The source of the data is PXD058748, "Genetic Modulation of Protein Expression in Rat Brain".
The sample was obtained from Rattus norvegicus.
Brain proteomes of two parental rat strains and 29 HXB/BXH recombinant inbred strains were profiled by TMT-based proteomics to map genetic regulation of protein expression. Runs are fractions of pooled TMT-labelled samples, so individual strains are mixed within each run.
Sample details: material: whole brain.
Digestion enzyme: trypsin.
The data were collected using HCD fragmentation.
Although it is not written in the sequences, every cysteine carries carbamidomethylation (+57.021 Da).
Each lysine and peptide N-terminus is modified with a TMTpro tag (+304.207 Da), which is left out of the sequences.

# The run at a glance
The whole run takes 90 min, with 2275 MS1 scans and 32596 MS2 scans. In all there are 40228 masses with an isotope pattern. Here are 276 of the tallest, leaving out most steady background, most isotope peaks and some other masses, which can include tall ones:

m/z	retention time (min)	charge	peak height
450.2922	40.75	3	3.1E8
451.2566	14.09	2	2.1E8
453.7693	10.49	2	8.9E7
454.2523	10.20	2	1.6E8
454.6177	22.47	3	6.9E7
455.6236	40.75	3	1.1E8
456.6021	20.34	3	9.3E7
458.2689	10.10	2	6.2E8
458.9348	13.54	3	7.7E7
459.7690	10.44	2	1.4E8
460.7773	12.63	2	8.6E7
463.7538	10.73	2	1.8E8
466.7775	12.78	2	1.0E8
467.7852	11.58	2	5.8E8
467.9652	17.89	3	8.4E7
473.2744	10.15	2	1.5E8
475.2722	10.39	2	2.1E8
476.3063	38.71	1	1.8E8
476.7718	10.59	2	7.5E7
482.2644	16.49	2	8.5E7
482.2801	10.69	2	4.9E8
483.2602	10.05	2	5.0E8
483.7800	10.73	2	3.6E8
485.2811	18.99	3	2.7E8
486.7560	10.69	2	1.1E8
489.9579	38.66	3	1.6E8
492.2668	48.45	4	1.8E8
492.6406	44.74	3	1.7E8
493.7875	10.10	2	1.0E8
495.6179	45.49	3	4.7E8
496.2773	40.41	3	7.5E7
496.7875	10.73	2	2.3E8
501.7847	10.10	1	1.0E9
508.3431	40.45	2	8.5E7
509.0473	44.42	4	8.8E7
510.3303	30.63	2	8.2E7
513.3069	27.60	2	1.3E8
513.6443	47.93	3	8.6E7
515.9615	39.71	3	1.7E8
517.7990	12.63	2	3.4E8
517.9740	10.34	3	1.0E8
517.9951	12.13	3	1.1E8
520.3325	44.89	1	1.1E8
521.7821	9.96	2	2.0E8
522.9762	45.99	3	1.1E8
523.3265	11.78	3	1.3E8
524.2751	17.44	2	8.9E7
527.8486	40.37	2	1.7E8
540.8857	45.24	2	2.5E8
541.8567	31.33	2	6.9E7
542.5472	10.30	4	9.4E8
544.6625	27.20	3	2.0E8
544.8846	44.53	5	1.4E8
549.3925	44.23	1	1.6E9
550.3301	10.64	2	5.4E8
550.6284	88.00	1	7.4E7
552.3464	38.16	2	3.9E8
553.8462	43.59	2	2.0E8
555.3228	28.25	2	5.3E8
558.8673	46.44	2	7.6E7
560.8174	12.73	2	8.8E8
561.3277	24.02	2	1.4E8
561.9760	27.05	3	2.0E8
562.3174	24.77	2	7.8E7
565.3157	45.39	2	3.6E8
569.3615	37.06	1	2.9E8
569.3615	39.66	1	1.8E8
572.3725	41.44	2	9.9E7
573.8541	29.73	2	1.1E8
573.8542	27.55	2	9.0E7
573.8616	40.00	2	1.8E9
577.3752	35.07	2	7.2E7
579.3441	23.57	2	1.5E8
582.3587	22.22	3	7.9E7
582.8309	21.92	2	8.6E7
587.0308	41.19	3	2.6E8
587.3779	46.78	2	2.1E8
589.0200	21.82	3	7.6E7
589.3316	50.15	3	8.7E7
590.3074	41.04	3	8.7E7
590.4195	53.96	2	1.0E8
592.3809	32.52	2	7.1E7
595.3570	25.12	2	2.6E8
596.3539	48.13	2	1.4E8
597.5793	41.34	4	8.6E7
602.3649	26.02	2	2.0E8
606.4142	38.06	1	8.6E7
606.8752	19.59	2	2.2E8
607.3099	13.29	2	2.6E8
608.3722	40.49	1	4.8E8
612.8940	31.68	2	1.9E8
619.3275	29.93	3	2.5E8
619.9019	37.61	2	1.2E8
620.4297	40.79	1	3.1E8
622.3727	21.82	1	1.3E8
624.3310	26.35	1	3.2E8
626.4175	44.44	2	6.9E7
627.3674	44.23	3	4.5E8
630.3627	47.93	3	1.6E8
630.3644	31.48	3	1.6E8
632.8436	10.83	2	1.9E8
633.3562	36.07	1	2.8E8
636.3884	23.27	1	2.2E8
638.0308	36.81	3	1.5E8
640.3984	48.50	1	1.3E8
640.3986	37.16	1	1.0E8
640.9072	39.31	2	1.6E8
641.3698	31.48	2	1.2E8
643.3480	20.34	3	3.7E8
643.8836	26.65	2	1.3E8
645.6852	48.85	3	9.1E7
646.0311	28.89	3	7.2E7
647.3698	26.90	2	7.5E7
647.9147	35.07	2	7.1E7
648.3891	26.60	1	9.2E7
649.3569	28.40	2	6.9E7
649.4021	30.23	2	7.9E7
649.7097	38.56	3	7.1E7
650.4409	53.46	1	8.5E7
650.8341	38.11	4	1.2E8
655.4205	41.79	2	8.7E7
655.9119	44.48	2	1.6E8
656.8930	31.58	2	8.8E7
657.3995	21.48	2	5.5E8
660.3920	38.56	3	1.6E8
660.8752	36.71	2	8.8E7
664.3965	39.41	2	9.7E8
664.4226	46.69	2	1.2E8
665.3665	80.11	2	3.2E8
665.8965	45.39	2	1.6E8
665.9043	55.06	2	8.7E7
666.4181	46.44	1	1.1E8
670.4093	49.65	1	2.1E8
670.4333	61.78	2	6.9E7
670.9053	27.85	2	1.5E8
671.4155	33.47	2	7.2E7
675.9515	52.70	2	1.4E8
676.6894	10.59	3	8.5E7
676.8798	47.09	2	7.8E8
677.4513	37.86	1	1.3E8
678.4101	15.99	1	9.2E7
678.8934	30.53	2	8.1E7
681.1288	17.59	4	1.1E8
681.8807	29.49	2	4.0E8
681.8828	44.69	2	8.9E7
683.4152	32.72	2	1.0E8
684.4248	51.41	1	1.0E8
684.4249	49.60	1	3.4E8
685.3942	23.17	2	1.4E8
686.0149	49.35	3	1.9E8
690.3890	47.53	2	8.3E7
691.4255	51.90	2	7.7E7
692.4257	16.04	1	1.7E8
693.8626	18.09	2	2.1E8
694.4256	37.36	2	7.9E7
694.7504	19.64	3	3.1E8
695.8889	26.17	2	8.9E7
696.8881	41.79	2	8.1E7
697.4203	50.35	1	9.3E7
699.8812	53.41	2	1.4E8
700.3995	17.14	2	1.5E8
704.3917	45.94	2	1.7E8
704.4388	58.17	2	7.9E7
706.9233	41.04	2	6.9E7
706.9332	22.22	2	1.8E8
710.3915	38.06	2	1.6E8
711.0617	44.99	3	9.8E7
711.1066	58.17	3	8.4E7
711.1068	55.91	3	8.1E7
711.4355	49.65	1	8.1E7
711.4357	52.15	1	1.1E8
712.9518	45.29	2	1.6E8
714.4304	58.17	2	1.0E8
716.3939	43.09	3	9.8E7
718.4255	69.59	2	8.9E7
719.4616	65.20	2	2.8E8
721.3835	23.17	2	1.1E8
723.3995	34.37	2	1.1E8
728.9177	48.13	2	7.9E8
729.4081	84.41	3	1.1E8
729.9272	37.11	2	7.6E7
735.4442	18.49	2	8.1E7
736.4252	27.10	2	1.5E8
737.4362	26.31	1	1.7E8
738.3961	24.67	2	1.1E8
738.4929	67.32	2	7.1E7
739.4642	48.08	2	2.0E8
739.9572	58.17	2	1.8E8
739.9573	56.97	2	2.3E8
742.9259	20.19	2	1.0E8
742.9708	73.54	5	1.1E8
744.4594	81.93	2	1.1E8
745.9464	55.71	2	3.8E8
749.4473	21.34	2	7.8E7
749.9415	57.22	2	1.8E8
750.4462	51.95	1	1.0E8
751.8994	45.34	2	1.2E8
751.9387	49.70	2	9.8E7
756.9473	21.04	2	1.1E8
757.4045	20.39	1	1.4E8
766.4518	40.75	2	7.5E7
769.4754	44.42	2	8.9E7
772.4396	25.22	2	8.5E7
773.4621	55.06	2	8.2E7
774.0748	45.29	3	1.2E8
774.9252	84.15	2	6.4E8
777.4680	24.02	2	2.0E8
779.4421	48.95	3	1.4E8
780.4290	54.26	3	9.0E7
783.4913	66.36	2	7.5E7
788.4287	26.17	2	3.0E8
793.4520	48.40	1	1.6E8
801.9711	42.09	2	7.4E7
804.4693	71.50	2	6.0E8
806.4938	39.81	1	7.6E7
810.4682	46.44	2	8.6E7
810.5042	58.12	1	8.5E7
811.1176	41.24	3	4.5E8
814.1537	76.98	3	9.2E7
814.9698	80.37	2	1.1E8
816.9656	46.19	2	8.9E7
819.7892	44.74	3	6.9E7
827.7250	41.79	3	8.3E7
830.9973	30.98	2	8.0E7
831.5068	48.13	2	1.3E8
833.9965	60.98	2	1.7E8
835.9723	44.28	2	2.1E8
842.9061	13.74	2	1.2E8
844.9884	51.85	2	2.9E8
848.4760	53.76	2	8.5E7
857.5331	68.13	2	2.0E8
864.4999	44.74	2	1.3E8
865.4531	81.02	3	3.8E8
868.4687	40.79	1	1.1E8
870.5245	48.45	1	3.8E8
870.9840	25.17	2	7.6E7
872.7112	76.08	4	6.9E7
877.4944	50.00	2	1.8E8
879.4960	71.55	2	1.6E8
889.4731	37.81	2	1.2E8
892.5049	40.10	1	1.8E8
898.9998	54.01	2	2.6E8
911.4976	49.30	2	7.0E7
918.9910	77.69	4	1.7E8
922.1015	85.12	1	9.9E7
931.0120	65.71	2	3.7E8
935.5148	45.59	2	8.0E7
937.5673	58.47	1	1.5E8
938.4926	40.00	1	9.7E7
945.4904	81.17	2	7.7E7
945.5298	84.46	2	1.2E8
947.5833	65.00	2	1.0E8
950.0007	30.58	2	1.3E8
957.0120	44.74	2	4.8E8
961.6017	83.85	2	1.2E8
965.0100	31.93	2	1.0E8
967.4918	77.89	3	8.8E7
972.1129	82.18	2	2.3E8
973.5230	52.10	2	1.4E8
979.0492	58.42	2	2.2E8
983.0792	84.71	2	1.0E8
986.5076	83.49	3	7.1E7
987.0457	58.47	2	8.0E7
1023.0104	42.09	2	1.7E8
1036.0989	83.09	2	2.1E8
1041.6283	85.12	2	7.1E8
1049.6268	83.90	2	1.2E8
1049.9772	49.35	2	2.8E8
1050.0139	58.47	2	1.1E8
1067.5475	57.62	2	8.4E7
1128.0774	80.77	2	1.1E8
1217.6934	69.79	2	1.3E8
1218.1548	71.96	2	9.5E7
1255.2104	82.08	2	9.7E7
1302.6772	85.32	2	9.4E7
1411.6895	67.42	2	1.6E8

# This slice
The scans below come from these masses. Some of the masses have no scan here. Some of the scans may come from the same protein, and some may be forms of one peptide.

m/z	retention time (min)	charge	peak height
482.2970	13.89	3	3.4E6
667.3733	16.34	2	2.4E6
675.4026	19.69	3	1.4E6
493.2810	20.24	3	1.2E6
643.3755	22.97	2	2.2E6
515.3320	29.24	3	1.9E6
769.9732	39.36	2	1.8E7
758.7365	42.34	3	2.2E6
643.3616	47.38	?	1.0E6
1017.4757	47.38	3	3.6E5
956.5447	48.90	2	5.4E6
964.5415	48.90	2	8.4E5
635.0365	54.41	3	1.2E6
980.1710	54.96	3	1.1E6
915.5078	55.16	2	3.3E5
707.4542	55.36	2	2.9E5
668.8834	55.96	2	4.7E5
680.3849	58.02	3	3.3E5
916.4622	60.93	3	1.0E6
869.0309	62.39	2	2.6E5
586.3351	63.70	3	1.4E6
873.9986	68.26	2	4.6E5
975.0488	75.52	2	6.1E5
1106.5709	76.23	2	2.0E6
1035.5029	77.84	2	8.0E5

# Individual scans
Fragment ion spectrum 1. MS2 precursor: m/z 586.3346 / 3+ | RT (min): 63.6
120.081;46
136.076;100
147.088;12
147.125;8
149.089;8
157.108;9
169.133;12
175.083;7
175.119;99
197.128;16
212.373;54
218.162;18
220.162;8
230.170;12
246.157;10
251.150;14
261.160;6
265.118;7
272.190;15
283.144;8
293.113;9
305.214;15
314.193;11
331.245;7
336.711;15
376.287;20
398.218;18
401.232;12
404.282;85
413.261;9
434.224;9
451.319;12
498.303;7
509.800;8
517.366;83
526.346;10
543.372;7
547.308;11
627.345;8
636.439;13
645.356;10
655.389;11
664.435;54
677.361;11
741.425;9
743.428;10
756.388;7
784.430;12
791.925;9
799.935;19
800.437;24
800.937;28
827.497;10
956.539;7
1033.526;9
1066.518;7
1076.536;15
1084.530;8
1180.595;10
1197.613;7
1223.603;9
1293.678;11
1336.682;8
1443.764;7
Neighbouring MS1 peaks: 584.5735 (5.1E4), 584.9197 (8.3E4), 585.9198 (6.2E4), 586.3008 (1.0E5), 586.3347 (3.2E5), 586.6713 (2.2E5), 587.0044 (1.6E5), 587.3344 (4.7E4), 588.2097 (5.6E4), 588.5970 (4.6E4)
Sequence: VLFYEEELVRR
Estimated probability: 99%
Marked peaks: 120.081 imm(F), 136.076 imm(Y), 157.108 y(1)-18, 175.119 y(1), 261.160 internal-LF, 265.118 internal-YE-28, 272.190 y(4)(2+), 293.113 internal-YE, 305.214 intact tag, 314.193 y(2)-17, 336.711 y(5)(2+), 376.287 a(1), 401.232 y(6)(2+), 404.282 b(1), 413.261 y(3)-17, 498.303 internal-ELVR, 517.366 b(2), 526.346 y(4)-17, 543.372 y(4), 636.439 a(3), 655.389 y(5)-17, 664.435 b(3), 677.361 y(10)(2+), 784.430 y(6)-17, 827.497 b(4), 956.539 b(5), 1076.536 y(8)-17, 1223.603 y(9)-17, 1336.682 y(10)-17

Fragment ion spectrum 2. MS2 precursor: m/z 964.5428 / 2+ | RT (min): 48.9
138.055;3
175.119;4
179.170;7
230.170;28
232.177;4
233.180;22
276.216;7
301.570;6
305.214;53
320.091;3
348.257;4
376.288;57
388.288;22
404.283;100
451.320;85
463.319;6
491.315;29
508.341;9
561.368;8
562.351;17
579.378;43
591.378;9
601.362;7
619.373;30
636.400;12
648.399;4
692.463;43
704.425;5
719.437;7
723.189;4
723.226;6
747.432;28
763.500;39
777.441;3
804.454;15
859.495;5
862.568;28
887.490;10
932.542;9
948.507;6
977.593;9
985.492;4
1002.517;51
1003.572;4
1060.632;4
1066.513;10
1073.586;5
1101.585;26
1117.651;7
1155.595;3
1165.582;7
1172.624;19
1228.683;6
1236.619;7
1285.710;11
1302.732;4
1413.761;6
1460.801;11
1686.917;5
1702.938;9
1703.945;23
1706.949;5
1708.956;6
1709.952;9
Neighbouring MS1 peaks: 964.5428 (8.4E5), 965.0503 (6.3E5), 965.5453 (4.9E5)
Sequence: VSQQGM[Oxidation]DVALQK
Estimated probability: 99%
Marked peaks: 305.214 intact tag, 320.091 internal-GM[Oxidation]D, 376.288 a(1), 404.283 b(1), 451.320 y(1), 463.319 a(2), 491.315 b(2), 561.368 y(2)-18, 562.351 y(2)-17, 579.378 y(2), 591.378 a(3), 601.362 b(3)-18, 619.373 b(3), 692.463 y(3), 719.437 a(4), 747.432 b(4), 763.500 y(4), 804.454 b(5), 862.568 y(5), 887.490 b(6)-64, 932.542 precursor-64(2+), 977.593 y(6), 1002.517 b(7)-64, 1060.632 y(7)-64, 1066.513 b(7), 1101.585 b(8)-64, 1117.651 y(8)-64, 1165.582 b(8), 1172.624 b(9)-64, 1236.619 b(9), 1285.710 b(10)-64, 1413.761 b(11)-64, 1460.801 y(11)-64

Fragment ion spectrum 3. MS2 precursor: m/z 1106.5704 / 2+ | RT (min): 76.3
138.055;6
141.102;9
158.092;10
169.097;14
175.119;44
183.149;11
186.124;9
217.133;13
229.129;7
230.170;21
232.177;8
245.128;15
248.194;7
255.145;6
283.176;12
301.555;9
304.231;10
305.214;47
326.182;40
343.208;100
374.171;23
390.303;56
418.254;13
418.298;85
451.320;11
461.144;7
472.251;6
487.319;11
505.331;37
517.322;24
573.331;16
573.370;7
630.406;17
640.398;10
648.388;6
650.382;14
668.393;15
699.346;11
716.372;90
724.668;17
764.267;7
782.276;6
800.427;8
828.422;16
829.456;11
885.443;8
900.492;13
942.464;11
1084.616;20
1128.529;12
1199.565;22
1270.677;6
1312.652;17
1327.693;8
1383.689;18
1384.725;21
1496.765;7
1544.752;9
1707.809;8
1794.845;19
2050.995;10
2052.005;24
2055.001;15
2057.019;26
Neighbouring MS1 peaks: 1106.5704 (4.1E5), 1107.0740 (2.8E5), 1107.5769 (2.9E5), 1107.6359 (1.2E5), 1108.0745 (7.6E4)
Sequence: LSYCGGGEALAIPFEPAR
Estimated probability: 99%
Marked peaks: 141.102 internal-PA-28, 158.092 y(1)-17, 169.097 internal-PA, 175.119 y(1), 217.133 internal-PF-28, 229.129 y(2)-17, 245.128 internal-PF, 305.214 intact tag, 326.182 y(3)-17, 343.208 y(3), 374.171 internal-PFE, 390.303 a(1), 418.298 b(1), 472.251 y(4), 487.319 b(2)-18, 505.331 b(2), 640.398 a(3), 650.382 b(3)-18, 668.393 b(3), 699.346 y(6)-17, 716.372 y(6), 800.427 a(4), 828.422 b(4), 829.456 y(7), 885.443 b(5), 900.492 y(8), 942.464 b(6), 1084.616 y(10), 1128.529 b(8), 1199.565 b(9), 1270.677 y(12), 1312.652 b(10), 1327.693 y(13), 1383.689 b(11), 1384.725 y(14), 1496.765 b(12), 1544.752 y(15), 1707.809 y(16), 1794.845 y(17)

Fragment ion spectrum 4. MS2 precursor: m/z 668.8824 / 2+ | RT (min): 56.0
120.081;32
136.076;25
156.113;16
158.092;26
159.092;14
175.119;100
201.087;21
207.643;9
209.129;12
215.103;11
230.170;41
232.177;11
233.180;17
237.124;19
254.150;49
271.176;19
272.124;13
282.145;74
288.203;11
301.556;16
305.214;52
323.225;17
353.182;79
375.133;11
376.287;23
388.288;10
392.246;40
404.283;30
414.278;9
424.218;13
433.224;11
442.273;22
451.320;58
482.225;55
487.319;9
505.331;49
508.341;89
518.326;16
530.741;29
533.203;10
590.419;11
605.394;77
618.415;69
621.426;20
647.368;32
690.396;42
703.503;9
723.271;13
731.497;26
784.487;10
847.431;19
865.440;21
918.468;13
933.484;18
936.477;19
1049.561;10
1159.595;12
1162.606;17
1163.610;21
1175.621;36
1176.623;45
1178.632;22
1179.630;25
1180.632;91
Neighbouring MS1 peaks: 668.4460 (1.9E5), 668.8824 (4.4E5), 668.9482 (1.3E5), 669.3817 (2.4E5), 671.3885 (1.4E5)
Sequence: VNEMSAILR
Estimated probability: 99%
Marked peaks: 158.092 y(1)-17, 175.119 y(1), 271.176 y(2)-17, 288.203 y(2), 305.214 intact tag, 375.133 internal-NEM, 376.287 a(1), 404.283 b(1), 518.326 b(2), 647.368 b(3), 690.396 y(6), 847.431 b(5)-18, 865.440 b(5), 918.468 b(6)-18, 933.484 y(8), 936.477 b(6), 1049.561 b(7)

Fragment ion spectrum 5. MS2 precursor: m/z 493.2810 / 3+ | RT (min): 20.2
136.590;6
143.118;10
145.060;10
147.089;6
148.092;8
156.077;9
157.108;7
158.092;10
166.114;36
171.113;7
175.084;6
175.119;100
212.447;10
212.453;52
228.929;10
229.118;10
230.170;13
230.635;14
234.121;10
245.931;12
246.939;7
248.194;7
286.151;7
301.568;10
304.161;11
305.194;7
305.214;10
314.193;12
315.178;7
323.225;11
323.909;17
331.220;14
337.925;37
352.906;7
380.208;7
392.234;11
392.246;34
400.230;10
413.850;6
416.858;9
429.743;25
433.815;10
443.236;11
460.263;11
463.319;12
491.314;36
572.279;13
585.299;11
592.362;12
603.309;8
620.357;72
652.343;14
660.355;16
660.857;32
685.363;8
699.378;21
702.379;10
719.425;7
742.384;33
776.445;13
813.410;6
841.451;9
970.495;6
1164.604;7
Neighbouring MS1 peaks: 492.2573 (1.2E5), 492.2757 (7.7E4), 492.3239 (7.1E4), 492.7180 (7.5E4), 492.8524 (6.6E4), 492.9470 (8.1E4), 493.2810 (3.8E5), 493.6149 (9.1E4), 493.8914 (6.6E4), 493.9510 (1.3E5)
Sequence: SVEVGLEERR
Estimated probability: 99%
Marked peaks: 143.118 internal-GL-28, 157.108 y(1)-18, 158.092 y(1)-17, 166.114 y(2)(2+), 171.113 internal-GL, 175.119 y(1), 229.118 internal-VE, 230.635 y(3)(2+), 286.151 y(4)-18(2+), 305.214 intact tag, 314.193 y(2)-17, 331.220 y(2), 380.208 y(6)(2+), 392.246 b(1), 429.743 y(7)(2+), 443.236 y(3)-17, 460.263 y(3), 463.319 a(2), 491.314 b(2), 572.279 y(4)-17, 592.362 a(3), 620.357 b(3), 685.363 y(5)-17, 719.425 b(4), 742.384 y(6)-17, 776.445 b(5), 841.451 y(7)-17, 970.495 y(8)-17

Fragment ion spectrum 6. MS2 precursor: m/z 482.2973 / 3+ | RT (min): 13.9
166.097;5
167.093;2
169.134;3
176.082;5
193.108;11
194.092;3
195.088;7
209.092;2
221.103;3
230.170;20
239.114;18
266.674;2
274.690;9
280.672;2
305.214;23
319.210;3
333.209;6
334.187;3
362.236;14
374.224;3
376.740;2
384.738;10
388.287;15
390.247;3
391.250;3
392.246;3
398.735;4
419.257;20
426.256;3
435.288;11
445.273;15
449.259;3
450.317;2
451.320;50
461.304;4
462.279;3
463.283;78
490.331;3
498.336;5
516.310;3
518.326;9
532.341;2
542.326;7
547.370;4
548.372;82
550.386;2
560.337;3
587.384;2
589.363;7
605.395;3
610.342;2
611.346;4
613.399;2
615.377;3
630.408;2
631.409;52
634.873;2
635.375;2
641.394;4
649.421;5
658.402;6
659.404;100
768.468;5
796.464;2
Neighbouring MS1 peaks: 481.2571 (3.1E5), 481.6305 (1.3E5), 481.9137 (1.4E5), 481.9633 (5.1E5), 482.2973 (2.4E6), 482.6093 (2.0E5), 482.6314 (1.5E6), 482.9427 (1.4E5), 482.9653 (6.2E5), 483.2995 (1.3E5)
Sequence: GTPVHTPK
Estimated probability: 99%
Marked peaks: 221.103 internal-HT-18, 239.114 internal-HT, 274.690 y(2)(2+), 305.214 intact tag, 334.187 internal-PVH, 362.236 b(1), 384.738 y(4)-18(2+), 398.735 b(5)(2+), 435.288 a(2), 445.273 b(2)-18, 449.259 b(6)(2+), 451.320 y(1), 463.283 b(2), 532.341 a(3), 542.326 y(7)(2+), 548.372 y(2), 560.337 b(3), 631.409 y(3)-18, 641.394 b(4)-18, 649.421 y(3), 659.404 b(4), 768.468 y(4)-18, 796.464 b(5)

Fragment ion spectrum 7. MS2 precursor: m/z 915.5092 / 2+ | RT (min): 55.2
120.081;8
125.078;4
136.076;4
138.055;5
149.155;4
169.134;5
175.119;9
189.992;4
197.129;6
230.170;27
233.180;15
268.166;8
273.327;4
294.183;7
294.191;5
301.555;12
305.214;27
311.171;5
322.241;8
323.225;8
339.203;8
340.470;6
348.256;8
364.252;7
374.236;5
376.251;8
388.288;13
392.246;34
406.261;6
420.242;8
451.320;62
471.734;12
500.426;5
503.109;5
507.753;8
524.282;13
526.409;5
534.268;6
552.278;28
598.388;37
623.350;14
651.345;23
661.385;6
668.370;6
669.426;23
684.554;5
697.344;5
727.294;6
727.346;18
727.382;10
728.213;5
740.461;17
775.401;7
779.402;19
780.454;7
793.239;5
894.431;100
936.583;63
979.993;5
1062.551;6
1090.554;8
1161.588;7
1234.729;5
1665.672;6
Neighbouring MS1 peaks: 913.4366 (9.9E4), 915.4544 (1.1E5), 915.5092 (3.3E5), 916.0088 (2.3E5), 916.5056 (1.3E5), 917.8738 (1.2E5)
Sequence: SCVQDPVAAFK
Estimated probability: 99%
Marked peaks: 120.081 imm(F), 169.134 internal-PV-28, 197.129 internal-PV, 268.166 internal-PVA, 305.214 intact tag, 339.203 internal-PVAA, 364.252 a(1), 392.246 b(1), 451.320 y(1), 524.282 a(2), 534.268 b(2)-18, 552.278 b(2), 598.388 y(2), 623.350 a(3), 651.345 b(3), 669.426 y(3), 740.461 y(4), 779.402 b(4), 894.431 b(5), 936.583 y(6), 1062.551 a(7), 1090.554 b(7), 1161.588 b(8)

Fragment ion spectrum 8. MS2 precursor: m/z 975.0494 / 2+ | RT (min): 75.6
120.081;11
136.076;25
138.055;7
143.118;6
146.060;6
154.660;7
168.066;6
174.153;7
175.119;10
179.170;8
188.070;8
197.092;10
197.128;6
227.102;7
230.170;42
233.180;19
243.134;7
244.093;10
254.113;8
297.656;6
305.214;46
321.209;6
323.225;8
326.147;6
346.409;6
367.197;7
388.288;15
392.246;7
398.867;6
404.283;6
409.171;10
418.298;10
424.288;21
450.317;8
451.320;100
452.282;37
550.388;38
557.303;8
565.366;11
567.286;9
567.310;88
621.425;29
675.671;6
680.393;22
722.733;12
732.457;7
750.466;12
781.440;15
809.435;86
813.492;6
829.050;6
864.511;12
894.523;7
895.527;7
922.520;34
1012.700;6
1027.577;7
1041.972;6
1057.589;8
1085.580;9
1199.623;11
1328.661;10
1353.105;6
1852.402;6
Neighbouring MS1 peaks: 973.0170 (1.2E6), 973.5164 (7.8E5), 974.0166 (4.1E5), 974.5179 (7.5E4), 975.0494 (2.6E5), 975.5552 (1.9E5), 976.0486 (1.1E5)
Sequence: FDLELYNEAVK
Estimated probability: 99%
Marked peaks: 120.081 imm(F), 136.076 imm(Y), 243.134 internal-LE, 244.093 internal-NE, 305.214 intact tag, 424.288 a(1), 451.320 y(1), 452.282 b(1), 550.388 y(2), 567.310 b(2), 621.425 y(3), 680.393 b(3), 732.457 y(4)-18, 750.466 y(4), 781.440 a(4), 809.435 b(4), 864.511 y(5), 894.523 a(5), 895.527 a(5)+i, 922.520 b(5), 1027.577 y(6), 1057.589 a(6), 1085.580 b(6), 1199.623 b(7), 1328.661 b(8)

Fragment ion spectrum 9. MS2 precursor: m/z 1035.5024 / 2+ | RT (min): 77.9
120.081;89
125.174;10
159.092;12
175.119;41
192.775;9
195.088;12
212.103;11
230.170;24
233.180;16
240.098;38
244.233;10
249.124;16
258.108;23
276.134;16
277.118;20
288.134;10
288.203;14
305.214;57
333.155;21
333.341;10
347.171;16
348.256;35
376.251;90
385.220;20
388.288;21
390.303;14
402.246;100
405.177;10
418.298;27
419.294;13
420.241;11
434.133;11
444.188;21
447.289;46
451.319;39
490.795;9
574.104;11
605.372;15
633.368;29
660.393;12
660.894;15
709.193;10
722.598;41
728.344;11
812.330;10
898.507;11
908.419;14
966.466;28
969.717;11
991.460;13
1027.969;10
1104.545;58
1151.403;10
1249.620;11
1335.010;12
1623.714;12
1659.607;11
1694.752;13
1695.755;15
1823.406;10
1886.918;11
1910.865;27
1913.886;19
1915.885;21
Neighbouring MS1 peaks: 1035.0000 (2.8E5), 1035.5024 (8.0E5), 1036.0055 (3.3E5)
Sequence: AAWMSDISQCVDNIR
Estimated probability: 99%
Marked peaks: 159.092 imm(W), 175.119 y(1), 288.203 y(2), 305.214 intact tag, 348.256 a(1), 376.251 b(1), 385.220 y(3)-17, 402.246 y(3), 419.294 a(2), 447.289 b(2), 605.372 a(3), 633.368 b(3), 966.466 b(6), 991.460 y(8), 1104.545 y(9), 1623.714 y(13), 1694.752 y(14), 1695.755 y(14)+i

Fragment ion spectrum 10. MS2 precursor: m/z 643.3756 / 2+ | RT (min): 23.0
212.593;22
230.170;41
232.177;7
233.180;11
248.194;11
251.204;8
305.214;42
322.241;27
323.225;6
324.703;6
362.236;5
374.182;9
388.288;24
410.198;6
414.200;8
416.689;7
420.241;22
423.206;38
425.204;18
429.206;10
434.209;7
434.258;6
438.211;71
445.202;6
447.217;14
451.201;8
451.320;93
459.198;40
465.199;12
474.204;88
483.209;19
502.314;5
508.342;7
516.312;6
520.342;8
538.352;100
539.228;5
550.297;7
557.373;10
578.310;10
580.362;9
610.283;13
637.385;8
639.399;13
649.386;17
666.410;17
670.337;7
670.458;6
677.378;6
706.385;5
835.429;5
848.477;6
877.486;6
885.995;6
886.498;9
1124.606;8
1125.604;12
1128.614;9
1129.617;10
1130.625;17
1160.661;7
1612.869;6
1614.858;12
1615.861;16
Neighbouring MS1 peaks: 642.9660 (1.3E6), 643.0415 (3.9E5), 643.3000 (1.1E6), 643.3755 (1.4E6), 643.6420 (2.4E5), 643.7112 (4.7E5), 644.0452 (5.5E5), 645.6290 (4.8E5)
Sequence: GMGVGEK
Estimated probability: 90%
Marked peaks: 305.214 intact tag, 362.236 b(1), 451.320 y(1), 550.297 b(3), 580.362 y(2), 637.385 y(3), 706.385 b(5), 835.429 b(6)

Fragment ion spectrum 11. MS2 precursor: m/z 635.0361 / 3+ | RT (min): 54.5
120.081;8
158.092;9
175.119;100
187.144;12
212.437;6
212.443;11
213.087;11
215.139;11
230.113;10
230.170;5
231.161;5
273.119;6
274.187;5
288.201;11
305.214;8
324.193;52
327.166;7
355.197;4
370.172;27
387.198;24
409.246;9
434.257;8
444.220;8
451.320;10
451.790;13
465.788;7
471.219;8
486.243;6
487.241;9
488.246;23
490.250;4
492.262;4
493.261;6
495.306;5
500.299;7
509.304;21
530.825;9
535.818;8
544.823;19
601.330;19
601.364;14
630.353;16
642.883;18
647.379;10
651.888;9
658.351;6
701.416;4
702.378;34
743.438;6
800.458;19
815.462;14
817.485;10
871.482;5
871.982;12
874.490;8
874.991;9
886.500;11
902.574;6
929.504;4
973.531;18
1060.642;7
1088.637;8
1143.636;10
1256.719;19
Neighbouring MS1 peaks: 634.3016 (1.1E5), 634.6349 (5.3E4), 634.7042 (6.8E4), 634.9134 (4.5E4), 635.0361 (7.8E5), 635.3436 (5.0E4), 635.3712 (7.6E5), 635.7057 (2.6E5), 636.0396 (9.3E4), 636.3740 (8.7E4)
Sequence: RADIGISALTITPDR
Estimated probability: 99%
Marked peaks: 158.092 y(1)-17, 175.119 y(1), 187.144 internal-LT-28, 213.087 internal-PD, 215.139 internal-LT, 231.161 b(1)(2+), 273.119 y(2)-17, 305.214 intact tag, 324.193 b(3)(2+), 370.172 y(3)-17, 387.198 y(3), 409.246 b(5)(2+), 465.788 b(6)(2+), 471.219 y(4)-17, 488.246 y(4), 500.299 b(7)-18(2+), 509.304 b(7)(2+), 535.818 b(8)-18(2+), 544.823 b(8)(2+), 601.330 y(5), 601.364 b(9)(2+), 630.353 b(3)-17, 642.883 b(10)-18(2+), 647.379 b(3), 651.888 b(10)(2+), 702.378 y(6), 743.438 b(4)-17, 800.458 b(5)-17, 815.462 y(7), 817.485 b(5), 886.500 y(8), 973.531 y(9), 1060.642 a(8), 1088.637 b(8), 1143.636 y(11), 1256.719 y(12)

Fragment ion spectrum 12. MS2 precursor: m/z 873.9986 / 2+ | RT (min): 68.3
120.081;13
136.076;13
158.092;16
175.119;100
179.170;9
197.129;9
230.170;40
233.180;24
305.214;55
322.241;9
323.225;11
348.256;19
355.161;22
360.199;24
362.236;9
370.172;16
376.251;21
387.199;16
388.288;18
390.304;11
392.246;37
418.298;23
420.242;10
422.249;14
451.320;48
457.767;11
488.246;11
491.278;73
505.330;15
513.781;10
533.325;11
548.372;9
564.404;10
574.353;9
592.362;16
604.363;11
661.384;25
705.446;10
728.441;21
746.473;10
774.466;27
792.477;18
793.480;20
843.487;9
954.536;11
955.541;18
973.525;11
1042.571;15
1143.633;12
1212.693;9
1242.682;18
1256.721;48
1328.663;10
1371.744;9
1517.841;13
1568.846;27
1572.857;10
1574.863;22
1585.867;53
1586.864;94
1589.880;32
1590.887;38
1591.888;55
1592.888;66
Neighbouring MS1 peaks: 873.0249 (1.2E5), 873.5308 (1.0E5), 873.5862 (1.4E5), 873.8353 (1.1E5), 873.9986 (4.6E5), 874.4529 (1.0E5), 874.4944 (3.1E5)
Compared with scan 11, the neutral mass is about 156.10 Da lighter. Shared peaks include scan 11's y(1), y(3), y(4), y(9), y(11) and y(12). Shifted by that mass: that scan's b(3) to 491.278 (b(2) here), b(5) to 661.384 (b(4) here).
Sequence: ADIGISALTITPDR
Estimated probability: 99%
Marked peaks: 158.092 y(1)-17, 175.119 y(1), 305.214 intact tag, 348.256 a(1), 370.172 y(3)-17, 376.251 b(1), 387.199 y(3), 488.246 y(4), 491.278 b(2), 604.363 b(3), 661.384 b(4), 746.473 a(5), 774.466 b(5), 843.487 b(6)-18, 973.525 y(9), 1143.633 y(11), 1256.721 y(12), 1371.744 y(13)

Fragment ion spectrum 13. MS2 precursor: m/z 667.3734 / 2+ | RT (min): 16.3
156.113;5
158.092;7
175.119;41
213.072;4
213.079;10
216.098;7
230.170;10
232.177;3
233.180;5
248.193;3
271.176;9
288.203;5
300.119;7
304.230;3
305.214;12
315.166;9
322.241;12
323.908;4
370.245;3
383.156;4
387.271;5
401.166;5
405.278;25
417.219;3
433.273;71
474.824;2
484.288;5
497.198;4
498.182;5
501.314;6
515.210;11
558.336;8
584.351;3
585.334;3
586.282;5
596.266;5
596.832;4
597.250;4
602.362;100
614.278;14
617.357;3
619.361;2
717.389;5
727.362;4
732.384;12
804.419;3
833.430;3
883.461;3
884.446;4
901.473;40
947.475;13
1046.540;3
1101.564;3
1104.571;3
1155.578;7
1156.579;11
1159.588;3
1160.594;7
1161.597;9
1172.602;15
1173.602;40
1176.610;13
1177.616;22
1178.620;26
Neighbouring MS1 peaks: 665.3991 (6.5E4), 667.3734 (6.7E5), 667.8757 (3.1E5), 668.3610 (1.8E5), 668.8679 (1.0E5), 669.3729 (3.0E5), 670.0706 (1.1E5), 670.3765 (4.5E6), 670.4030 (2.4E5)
Sequence: QPSDTNVIR
Estimated probability: 99%
Marked peaks: 158.092 y(1)-17, 175.119 y(1), 216.098 internal-TN, 271.176 y(2)-17, 288.203 y(2), 300.119 internal-PSD, 305.214 intact tag, 315.166 internal-TNV, 370.245 y(3)-17, 387.271 y(3), 401.166 internal-PSDT, 405.278 a(1), 433.273 b(1), 484.288 y(4)-17, 501.314 y(4), 515.210 internal-PSDTN, 584.351 y(5)-18, 585.334 y(5)-17, 602.362 y(5), 614.278 internal-PSDTNV, 617.357 b(3), 717.389 y(6), 732.384 b(4), 804.419 y(7), 833.430 b(5), 883.461 y(8)-18, 884.446 y(8)-17, 901.473 y(8), 947.475 b(6), 1046.540 b(7)

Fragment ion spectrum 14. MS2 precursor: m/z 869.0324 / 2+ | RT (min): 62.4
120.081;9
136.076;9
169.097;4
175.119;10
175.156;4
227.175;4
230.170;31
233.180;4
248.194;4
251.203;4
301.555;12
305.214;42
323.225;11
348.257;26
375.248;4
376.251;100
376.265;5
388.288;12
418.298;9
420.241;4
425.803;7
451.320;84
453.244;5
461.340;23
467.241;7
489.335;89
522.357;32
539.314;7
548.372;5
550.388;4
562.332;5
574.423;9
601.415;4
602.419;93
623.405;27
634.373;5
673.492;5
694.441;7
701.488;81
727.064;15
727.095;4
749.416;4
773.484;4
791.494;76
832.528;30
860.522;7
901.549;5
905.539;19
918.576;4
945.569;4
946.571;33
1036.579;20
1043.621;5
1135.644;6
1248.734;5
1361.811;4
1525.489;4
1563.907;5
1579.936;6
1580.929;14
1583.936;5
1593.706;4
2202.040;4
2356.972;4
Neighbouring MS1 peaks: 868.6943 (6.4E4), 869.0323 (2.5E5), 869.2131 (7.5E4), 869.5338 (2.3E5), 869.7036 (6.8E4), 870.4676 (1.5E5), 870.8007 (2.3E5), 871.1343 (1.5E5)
Sequence: AILVMNPATAK
Estimated probability: 99%
Marked peaks: 169.097 internal-PA, 227.175 internal-IL, 305.214 intact tag, 348.257 a(1), 376.251 b(1), 451.320 y(1), 461.340 a(2), 489.335 b(2), 522.357 y(2), 574.423 a(3), 602.419 b(3), 623.405 y(3), 673.492 a(4), 694.441 y(4), 701.488 b(4), 773.484 y(5)-18, 791.494 y(5), 832.528 b(5), 860.522 precursor-17(2+), 905.539 y(6), 918.576 a(6), 946.571 b(6), 1036.579 y(7), 1043.621 b(7), 1135.644 y(8), 1248.734 y(9), 1361.811 y(10)

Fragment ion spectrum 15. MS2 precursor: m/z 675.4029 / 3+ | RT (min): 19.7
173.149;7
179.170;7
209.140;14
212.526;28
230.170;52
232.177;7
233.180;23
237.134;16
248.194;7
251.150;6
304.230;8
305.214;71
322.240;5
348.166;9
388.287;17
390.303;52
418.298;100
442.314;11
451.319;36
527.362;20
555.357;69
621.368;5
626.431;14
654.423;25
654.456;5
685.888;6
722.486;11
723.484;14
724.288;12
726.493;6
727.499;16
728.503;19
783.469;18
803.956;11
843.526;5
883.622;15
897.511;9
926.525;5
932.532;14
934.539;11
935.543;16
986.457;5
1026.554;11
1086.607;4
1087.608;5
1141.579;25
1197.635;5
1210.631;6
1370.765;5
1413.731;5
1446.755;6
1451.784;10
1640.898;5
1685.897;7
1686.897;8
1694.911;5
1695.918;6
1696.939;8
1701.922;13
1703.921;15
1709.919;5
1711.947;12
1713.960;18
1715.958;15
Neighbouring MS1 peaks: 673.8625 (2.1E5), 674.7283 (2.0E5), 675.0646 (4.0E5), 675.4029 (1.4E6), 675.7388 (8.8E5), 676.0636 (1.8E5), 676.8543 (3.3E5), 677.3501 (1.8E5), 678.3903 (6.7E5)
Sequence: LHVENEDKK
Estimated probability: 99%
Marked peaks: 209.140 internal-HV-28, 237.134 internal-HV, 305.214 intact tag, 390.303 a(1), 418.298 b(1), 442.314 y(2)(2+), 451.319 y(1), 527.362 a(2), 555.357 b(2), 621.368 y(5)(2+), 626.431 a(3), 654.423 b(3), 685.888 y(6)(2+), 783.469 b(4), 803.956 y(8)(2+), 883.622 y(2), 897.511 b(5), 1026.554 b(6), 1141.579 b(7), 1370.765 y(6)

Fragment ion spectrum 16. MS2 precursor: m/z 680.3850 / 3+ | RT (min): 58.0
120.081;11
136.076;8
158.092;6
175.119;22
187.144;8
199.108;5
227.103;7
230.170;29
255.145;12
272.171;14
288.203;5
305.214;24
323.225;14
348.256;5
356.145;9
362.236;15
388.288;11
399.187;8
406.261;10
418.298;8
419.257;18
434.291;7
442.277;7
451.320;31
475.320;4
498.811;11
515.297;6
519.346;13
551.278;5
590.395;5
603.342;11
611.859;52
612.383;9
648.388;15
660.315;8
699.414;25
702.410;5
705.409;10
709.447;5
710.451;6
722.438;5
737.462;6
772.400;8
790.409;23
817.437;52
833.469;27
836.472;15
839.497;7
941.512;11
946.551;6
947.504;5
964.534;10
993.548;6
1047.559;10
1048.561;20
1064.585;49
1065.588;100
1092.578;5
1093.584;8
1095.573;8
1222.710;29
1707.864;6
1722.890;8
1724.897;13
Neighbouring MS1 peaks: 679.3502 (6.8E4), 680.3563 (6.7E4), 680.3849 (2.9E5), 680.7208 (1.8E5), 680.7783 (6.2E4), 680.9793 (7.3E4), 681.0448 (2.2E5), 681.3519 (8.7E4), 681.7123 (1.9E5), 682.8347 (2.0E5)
Sequence: GGPSVDPEELFRK
Estimated probability: 99%
Marked peaks: 120.081 imm(F), 305.214 intact tag, 356.145 internal-PEE, 362.236 b(1), 399.187 internal-PSVD, 419.257 b(2), 434.291 y(4)(2+), 451.320 y(1), 498.811 y(5)(2+), 590.395 y(2)-17, 603.342 b(4), 611.859 y(7)(2+), 702.410 b(5), 737.462 y(3)-17, 772.400 internal-PEELFR, 817.437 b(6), 1222.710 y(7)

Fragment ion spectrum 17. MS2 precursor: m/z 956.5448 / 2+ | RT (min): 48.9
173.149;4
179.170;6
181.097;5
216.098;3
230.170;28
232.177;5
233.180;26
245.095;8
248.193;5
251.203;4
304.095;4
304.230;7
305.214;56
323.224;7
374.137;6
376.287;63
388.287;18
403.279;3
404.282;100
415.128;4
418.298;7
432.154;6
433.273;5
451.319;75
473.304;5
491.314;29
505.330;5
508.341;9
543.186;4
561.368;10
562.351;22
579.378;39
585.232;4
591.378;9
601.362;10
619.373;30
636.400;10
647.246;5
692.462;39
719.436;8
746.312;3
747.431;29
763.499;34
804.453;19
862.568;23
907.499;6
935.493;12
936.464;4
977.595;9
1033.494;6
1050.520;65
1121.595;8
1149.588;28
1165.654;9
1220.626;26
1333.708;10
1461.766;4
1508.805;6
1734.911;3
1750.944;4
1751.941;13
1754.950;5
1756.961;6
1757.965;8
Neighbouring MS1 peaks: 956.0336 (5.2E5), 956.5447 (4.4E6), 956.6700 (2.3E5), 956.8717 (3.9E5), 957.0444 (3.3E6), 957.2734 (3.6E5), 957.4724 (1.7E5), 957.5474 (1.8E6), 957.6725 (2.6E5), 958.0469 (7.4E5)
Relative to scan 2, this peptide measures about 16.00 Da lighter. Recurring here: scan 2's b(4), b(5), y(1), y(2), y(3), y(4), y(5) and y(6). Shifted by that mass: scan 2's b(7) to 1050.520, b(8) to 1149.588, b(9) to 1220.626.
Sequence: VSQQGMDVALQK
Estimated probability: 99%
Marked peaks: 216.098 internal-SQ, 304.095 internal-GMD, 305.214 intact tag, 376.287 a(1), 404.282 b(1), 432.154 internal-QGMD, 451.319 y(1), 473.304 b(2)-18, 491.314 b(2), 561.368 y(2)-18, 562.351 y(2)-17, 579.378 y(2), 591.378 a(3), 601.362 b(3)-18, 619.373 b(3), 692.462 y(3), 719.436 a(4), 747.431 b(4), 763.499 y(4), 804.453 b(5), 862.568 y(5), 907.499 a(6), 935.493 b(6), 977.595 y(6), 1033.494 b(7)-17, 1050.520 b(7), 1121.595 a(8), 1149.588 b(8), 1165.654 y(8), 1220.626 b(9), 1333.708 b(10), 1461.766 b(11), 1508.805 y(11)

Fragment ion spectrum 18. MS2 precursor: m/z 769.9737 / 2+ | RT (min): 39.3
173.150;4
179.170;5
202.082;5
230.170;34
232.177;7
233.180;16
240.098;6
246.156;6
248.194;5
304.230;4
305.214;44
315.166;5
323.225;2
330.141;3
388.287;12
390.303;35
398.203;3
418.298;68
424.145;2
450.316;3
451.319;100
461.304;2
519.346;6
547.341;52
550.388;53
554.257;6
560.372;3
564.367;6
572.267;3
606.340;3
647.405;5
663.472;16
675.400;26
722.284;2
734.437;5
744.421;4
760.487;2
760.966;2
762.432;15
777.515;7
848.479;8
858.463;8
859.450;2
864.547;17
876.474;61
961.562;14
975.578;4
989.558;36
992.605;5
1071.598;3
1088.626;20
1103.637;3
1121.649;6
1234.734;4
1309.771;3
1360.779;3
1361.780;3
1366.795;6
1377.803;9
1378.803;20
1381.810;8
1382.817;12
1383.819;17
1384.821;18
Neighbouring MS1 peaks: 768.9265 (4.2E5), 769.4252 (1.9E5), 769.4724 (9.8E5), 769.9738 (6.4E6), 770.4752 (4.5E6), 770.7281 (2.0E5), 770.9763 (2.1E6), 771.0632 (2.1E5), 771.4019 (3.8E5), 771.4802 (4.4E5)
Sequence: LEQSNIVK
Estimated probability: 99%
Marked peaks: 202.082 internal-SN, 305.214 intact tag, 315.166 internal-SNI, 330.141 internal-QSN, 390.303 a(1), 418.298 b(1), 451.319 y(1), 519.346 a(2), 547.341 b(2), 550.388 y(2), 647.405 a(3), 663.472 y(3), 675.400 b(3), 734.437 a(4), 744.421 b(4)-18, 760.487 y(4)-17, 760.966 precursor-18(2+), 762.432 b(4), 777.515 y(4), 848.479 a(5), 858.463 b(5)-18, 859.450 b(5)-17, 864.547 y(5), 876.474 b(5), 961.562 a(6), 975.578 y(6)-17, 989.558 b(6), 992.605 y(6), 1071.598 b(7)-17, 1088.626 b(7), 1103.637 y(7)-18, 1121.649 y(7)

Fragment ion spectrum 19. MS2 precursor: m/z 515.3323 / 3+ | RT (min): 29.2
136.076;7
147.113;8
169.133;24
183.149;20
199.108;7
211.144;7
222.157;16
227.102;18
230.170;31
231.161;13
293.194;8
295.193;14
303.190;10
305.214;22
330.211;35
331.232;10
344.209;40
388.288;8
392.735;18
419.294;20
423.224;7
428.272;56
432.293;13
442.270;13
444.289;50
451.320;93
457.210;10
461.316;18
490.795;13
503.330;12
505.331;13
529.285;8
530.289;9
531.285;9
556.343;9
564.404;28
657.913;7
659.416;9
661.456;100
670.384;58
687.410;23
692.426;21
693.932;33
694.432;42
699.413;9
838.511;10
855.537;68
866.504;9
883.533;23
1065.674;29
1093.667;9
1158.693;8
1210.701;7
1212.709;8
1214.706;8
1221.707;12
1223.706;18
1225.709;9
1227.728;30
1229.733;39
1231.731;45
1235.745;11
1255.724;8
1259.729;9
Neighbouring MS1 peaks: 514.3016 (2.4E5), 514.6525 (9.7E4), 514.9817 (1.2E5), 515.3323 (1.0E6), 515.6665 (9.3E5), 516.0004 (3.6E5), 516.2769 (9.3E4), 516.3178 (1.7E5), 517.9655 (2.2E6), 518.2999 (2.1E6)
Sequence: RPEPVPLK
Estimated probability: 99%
Marked peaks: 231.161 b(1)(2+), 305.214 intact tag, 331.232 y(3)(2+), 344.209 b(3)(2+), 392.735 b(4)(2+), 423.224 internal-PEPV, 442.270 b(5)(2+), 451.320 y(1), 461.316 b(1), 490.795 b(6)(2+), 564.404 y(2), 659.416 a(3), 661.456 y(3), 670.384 b(3)-17, 687.410 b(3), 855.537 a(5), 866.504 b(5)-17, 883.533 b(5), 1065.674 a(7), 1093.667 b(7)

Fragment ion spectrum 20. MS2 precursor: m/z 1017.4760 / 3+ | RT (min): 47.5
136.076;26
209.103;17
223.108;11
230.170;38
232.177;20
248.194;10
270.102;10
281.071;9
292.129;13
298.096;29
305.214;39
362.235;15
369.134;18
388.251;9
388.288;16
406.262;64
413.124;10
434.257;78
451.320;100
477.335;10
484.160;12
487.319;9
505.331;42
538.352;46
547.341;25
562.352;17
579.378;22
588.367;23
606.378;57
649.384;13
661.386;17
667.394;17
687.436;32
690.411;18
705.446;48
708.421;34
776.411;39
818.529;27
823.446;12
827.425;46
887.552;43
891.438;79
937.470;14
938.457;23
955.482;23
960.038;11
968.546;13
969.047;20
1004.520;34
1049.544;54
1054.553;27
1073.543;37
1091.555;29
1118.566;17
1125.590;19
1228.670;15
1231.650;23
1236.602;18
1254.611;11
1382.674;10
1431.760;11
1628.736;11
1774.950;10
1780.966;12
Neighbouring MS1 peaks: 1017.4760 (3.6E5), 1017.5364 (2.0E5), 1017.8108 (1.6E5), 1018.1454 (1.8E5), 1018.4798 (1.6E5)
Sequence: EINDDLSYQMDCHAVQCESK
Estimated probability: 99%
Marked peaks: 136.076 imm(Y), 209.103 internal-HA, 270.102 internal-CH-28, 292.129 internal-YQ, 298.096 internal-CH, 305.214 intact tag, 369.134 internal-CHA, 406.262 a(1), 413.124 internal-DCH, 434.257 b(1), 451.320 y(1), 484.160 internal-DCHA, 538.352 y(2), 547.341 b(2), 649.384 y(3)-18, 661.386 b(3), 667.394 y(3), 776.411 b(4), 827.425 y(4), 891.438 b(5), 937.470 y(5)-18, 938.457 y(5)-17, 955.482 y(5), 1004.520 b(6), 1054.553 y(6), 1073.543 b(7)-18, 1091.555 b(7), 1125.590 y(7), 1236.602 b(8)-18, 1254.611 b(8), 1382.674 b(9), 1628.736 b(11)

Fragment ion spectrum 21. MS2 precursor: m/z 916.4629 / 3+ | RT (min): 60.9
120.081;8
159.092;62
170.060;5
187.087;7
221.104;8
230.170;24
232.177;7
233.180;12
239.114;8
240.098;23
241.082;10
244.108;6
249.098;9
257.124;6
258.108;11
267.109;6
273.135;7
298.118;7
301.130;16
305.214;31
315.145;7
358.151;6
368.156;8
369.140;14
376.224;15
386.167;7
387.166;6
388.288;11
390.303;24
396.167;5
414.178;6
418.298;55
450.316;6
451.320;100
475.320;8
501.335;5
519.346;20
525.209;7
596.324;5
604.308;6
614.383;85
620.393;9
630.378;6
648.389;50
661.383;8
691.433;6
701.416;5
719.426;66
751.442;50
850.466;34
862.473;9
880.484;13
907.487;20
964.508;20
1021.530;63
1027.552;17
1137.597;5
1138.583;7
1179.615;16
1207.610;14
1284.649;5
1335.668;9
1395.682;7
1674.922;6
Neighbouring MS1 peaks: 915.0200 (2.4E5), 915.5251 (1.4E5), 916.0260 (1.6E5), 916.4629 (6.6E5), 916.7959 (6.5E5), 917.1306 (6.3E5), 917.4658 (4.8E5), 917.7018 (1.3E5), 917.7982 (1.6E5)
Sequence: LTEAMGGGWQQEQFEHYK
Estimated probability: 99%
Marked peaks: 120.081 imm(F), 159.092 imm(W), 239.114 internal-EH-28, 240.098 internal-QE-18, 244.108 internal-GW, 249.098 internal-EH-18, 257.124 internal-QQ, 258.108 internal-QE, 267.109 internal-EH, 273.135 internal-HY-28, 301.130 internal-HY, 305.214 intact tag, 315.145 internal-WQ, 358.151 internal-GGGW, 368.156 internal-QQE-18, 376.224 y(3)(2+), 386.167 internal-QQE, 390.303 a(1), 396.167 internal-FEH-18, 414.178 internal-FEH, 418.298 b(1), 451.320 y(1), 501.335 b(2)-18, 519.346 b(2), 614.383 y(2), 620.393 a(3), 630.378 b(3)-18, 648.389 b(3), 691.433 a(4), 701.416 b(4)-18, 719.426 b(4), 751.442 y(3), 850.466 b(5), 862.473 y(4)-18, 880.484 y(4), 907.487 b(6), 964.508 b(7), 1021.530 b(8), 1027.552 y(5), 1137.597 y(6)-18, 1138.583 y(6)-17, 1179.615 a(9), 1207.610 b(9), 1284.649 y(7), 1335.668 b(10), 1395.682 y(8)-17

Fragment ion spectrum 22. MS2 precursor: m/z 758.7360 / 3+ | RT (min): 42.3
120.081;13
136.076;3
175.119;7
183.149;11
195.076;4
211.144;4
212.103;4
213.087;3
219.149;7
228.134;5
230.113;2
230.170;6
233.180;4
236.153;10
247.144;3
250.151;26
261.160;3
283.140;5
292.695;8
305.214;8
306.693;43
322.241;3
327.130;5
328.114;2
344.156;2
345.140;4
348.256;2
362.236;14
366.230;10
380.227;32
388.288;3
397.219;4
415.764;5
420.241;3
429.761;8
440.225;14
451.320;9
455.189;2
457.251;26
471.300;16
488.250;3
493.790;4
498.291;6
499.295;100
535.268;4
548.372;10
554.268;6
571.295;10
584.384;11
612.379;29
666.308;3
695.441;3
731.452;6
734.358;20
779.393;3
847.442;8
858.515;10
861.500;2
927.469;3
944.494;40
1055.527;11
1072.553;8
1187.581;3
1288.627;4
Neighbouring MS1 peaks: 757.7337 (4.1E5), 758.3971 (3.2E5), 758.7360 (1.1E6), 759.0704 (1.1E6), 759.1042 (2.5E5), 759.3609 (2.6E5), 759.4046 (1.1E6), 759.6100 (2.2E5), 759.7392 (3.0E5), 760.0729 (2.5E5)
Sequence: GHIFVQTDQPIYNPGQR
Estimated probability: 99%
Marked peaks: 120.081 imm(F), 136.076 imm(Y), 175.119 y(1), 183.149 internal-PI-28, 211.144 internal-PI, 212.103 internal-NP, 219.149 internal-FV-28, 228.134 internal-VQ, 230.113 internal-QT, 247.144 internal-FV, 250.151 b(2)(2+), 261.160 internal-IF, 283.140 internal-PGQ, 305.214 intact tag, 306.693 b(3)(2+), 327.130 internal-QTD-18, 345.140 internal-QTD, 362.236 b(1), 380.227 b(4)(2+), 429.761 b(5)(2+), 440.225 y(4)-17, 457.251 y(4), 471.300 a(2), 488.250 internal-PIYN, 493.790 b(6)(2+), 499.295 b(2), 554.268 y(5)-17, 571.295 y(5), 584.384 a(3), 612.379 b(3), 734.358 y(6), 847.442 y(7), 858.515 b(5), 927.469 y(8)-17, 944.494 y(8), 1055.527 y(9)-17, 1072.553 y(9), 1187.581 y(10), 1288.627 y(11)

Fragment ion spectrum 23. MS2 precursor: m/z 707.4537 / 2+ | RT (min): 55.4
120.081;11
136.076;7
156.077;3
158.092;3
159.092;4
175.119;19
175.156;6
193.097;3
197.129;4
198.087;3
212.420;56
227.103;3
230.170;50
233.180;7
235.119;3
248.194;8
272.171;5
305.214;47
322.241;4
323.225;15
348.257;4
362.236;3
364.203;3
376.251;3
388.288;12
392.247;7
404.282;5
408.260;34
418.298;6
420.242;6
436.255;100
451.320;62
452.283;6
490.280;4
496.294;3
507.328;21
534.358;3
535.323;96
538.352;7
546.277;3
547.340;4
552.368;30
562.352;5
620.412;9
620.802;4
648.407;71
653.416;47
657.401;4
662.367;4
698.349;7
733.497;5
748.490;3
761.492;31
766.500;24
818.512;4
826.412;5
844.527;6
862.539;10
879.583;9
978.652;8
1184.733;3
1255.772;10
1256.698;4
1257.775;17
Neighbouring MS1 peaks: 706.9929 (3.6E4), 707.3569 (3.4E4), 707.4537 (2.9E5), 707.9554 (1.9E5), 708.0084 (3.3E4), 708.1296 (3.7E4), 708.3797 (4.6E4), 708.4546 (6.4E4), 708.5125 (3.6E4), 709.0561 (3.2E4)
Sequence: MVLITTK
Estimated probability: 80%
Could also be: MVIITTK [15%]
Marked peaks for the leading candidate: 305.214 intact tag, 408.260 a(1), 436.255 b(1), 451.320 y(1), 507.328 a(2), 534.358 y(2)-18, 535.323 b(2), 552.368 y(2), 620.412 a(3), 648.407 b(3), 653.416 y(3), 733.497 a(4), 748.490 y(4)-18, 761.492 b(4), 766.500 y(4), 844.527 b(5)-18, 862.539 b(5), 879.583 y(5), 978.652 y(6)

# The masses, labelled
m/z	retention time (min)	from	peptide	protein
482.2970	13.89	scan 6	GTPVHTPK	Brsk2
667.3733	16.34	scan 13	QPSDTNVIR	Ttc9
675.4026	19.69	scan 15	LHVENEDKK	Arcn1
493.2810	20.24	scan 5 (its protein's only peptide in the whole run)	SVEVGLEERR	Adcy5 (rests on one peptide)
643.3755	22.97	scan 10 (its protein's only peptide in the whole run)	GMGVGEK	Tnks1bp1 (rests on one peptide)
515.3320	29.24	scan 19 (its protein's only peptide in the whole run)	RPEPVPLK	Lmtk3 (rests on one peptide)
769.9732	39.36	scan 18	LEQSNIVK	Fkbp4
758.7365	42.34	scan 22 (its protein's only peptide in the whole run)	GHIFVQTDQPIYNPGQR	C4 (rests on one peptide)
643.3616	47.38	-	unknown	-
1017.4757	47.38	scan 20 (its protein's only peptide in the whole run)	EINDDLSYQMDCHAVQCESK	Pid1 (rests on one peptide)
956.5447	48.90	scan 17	VSQQGMDVALQK	Grid2
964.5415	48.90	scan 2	VSQQGM[Oxidation]DVALQK	Grid2
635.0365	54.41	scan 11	RADIGISALTITPDR	Grid2
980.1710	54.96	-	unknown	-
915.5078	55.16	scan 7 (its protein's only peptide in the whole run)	SCVQDPVAAFK	Tanc1 (rests on one peptide)
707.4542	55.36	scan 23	MVLITTK (I or L uncertain)	Arcn1
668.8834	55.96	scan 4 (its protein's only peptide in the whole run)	VNEMSAILR	Borcs5 (rests on one peptide)
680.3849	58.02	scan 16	GGPSVDPEELFRK	Dnaja3
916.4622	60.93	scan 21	LTEAMGGGWQQEQFEHYK	Swap70
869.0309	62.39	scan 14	AILVMNPATAK	Grid2
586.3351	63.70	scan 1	VLFYEEELVRR	Cdc42bpb
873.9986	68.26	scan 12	ADIGISALTITPDR	Grid2
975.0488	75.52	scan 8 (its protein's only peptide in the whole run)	FDLELYNEAVK	Rpa3 (rests on one peptide)
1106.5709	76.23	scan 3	LSYCGGGEALAIPFEPAR	UPF0598 protein C8orf82 homolog (Q642A4)
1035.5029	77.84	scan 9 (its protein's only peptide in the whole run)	AAWMSDISQCVDNIR	Rasgrf2 (rests on one peptide)

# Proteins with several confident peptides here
- Scans 2, 11, 12, 14 and 17: 4 peptides of Glutamate receptor ionotropic, delta-2 (Grid2, Q63226). These scans cover residues 188-199, 230-240 and 516-530 of its 1007 residues.
- Scans 15 and 23: 2 peptides of Coatomer subunit delta (Arcn1, Q66H80). These scans cover residues 66-72 and 315-323 of its 511 residues.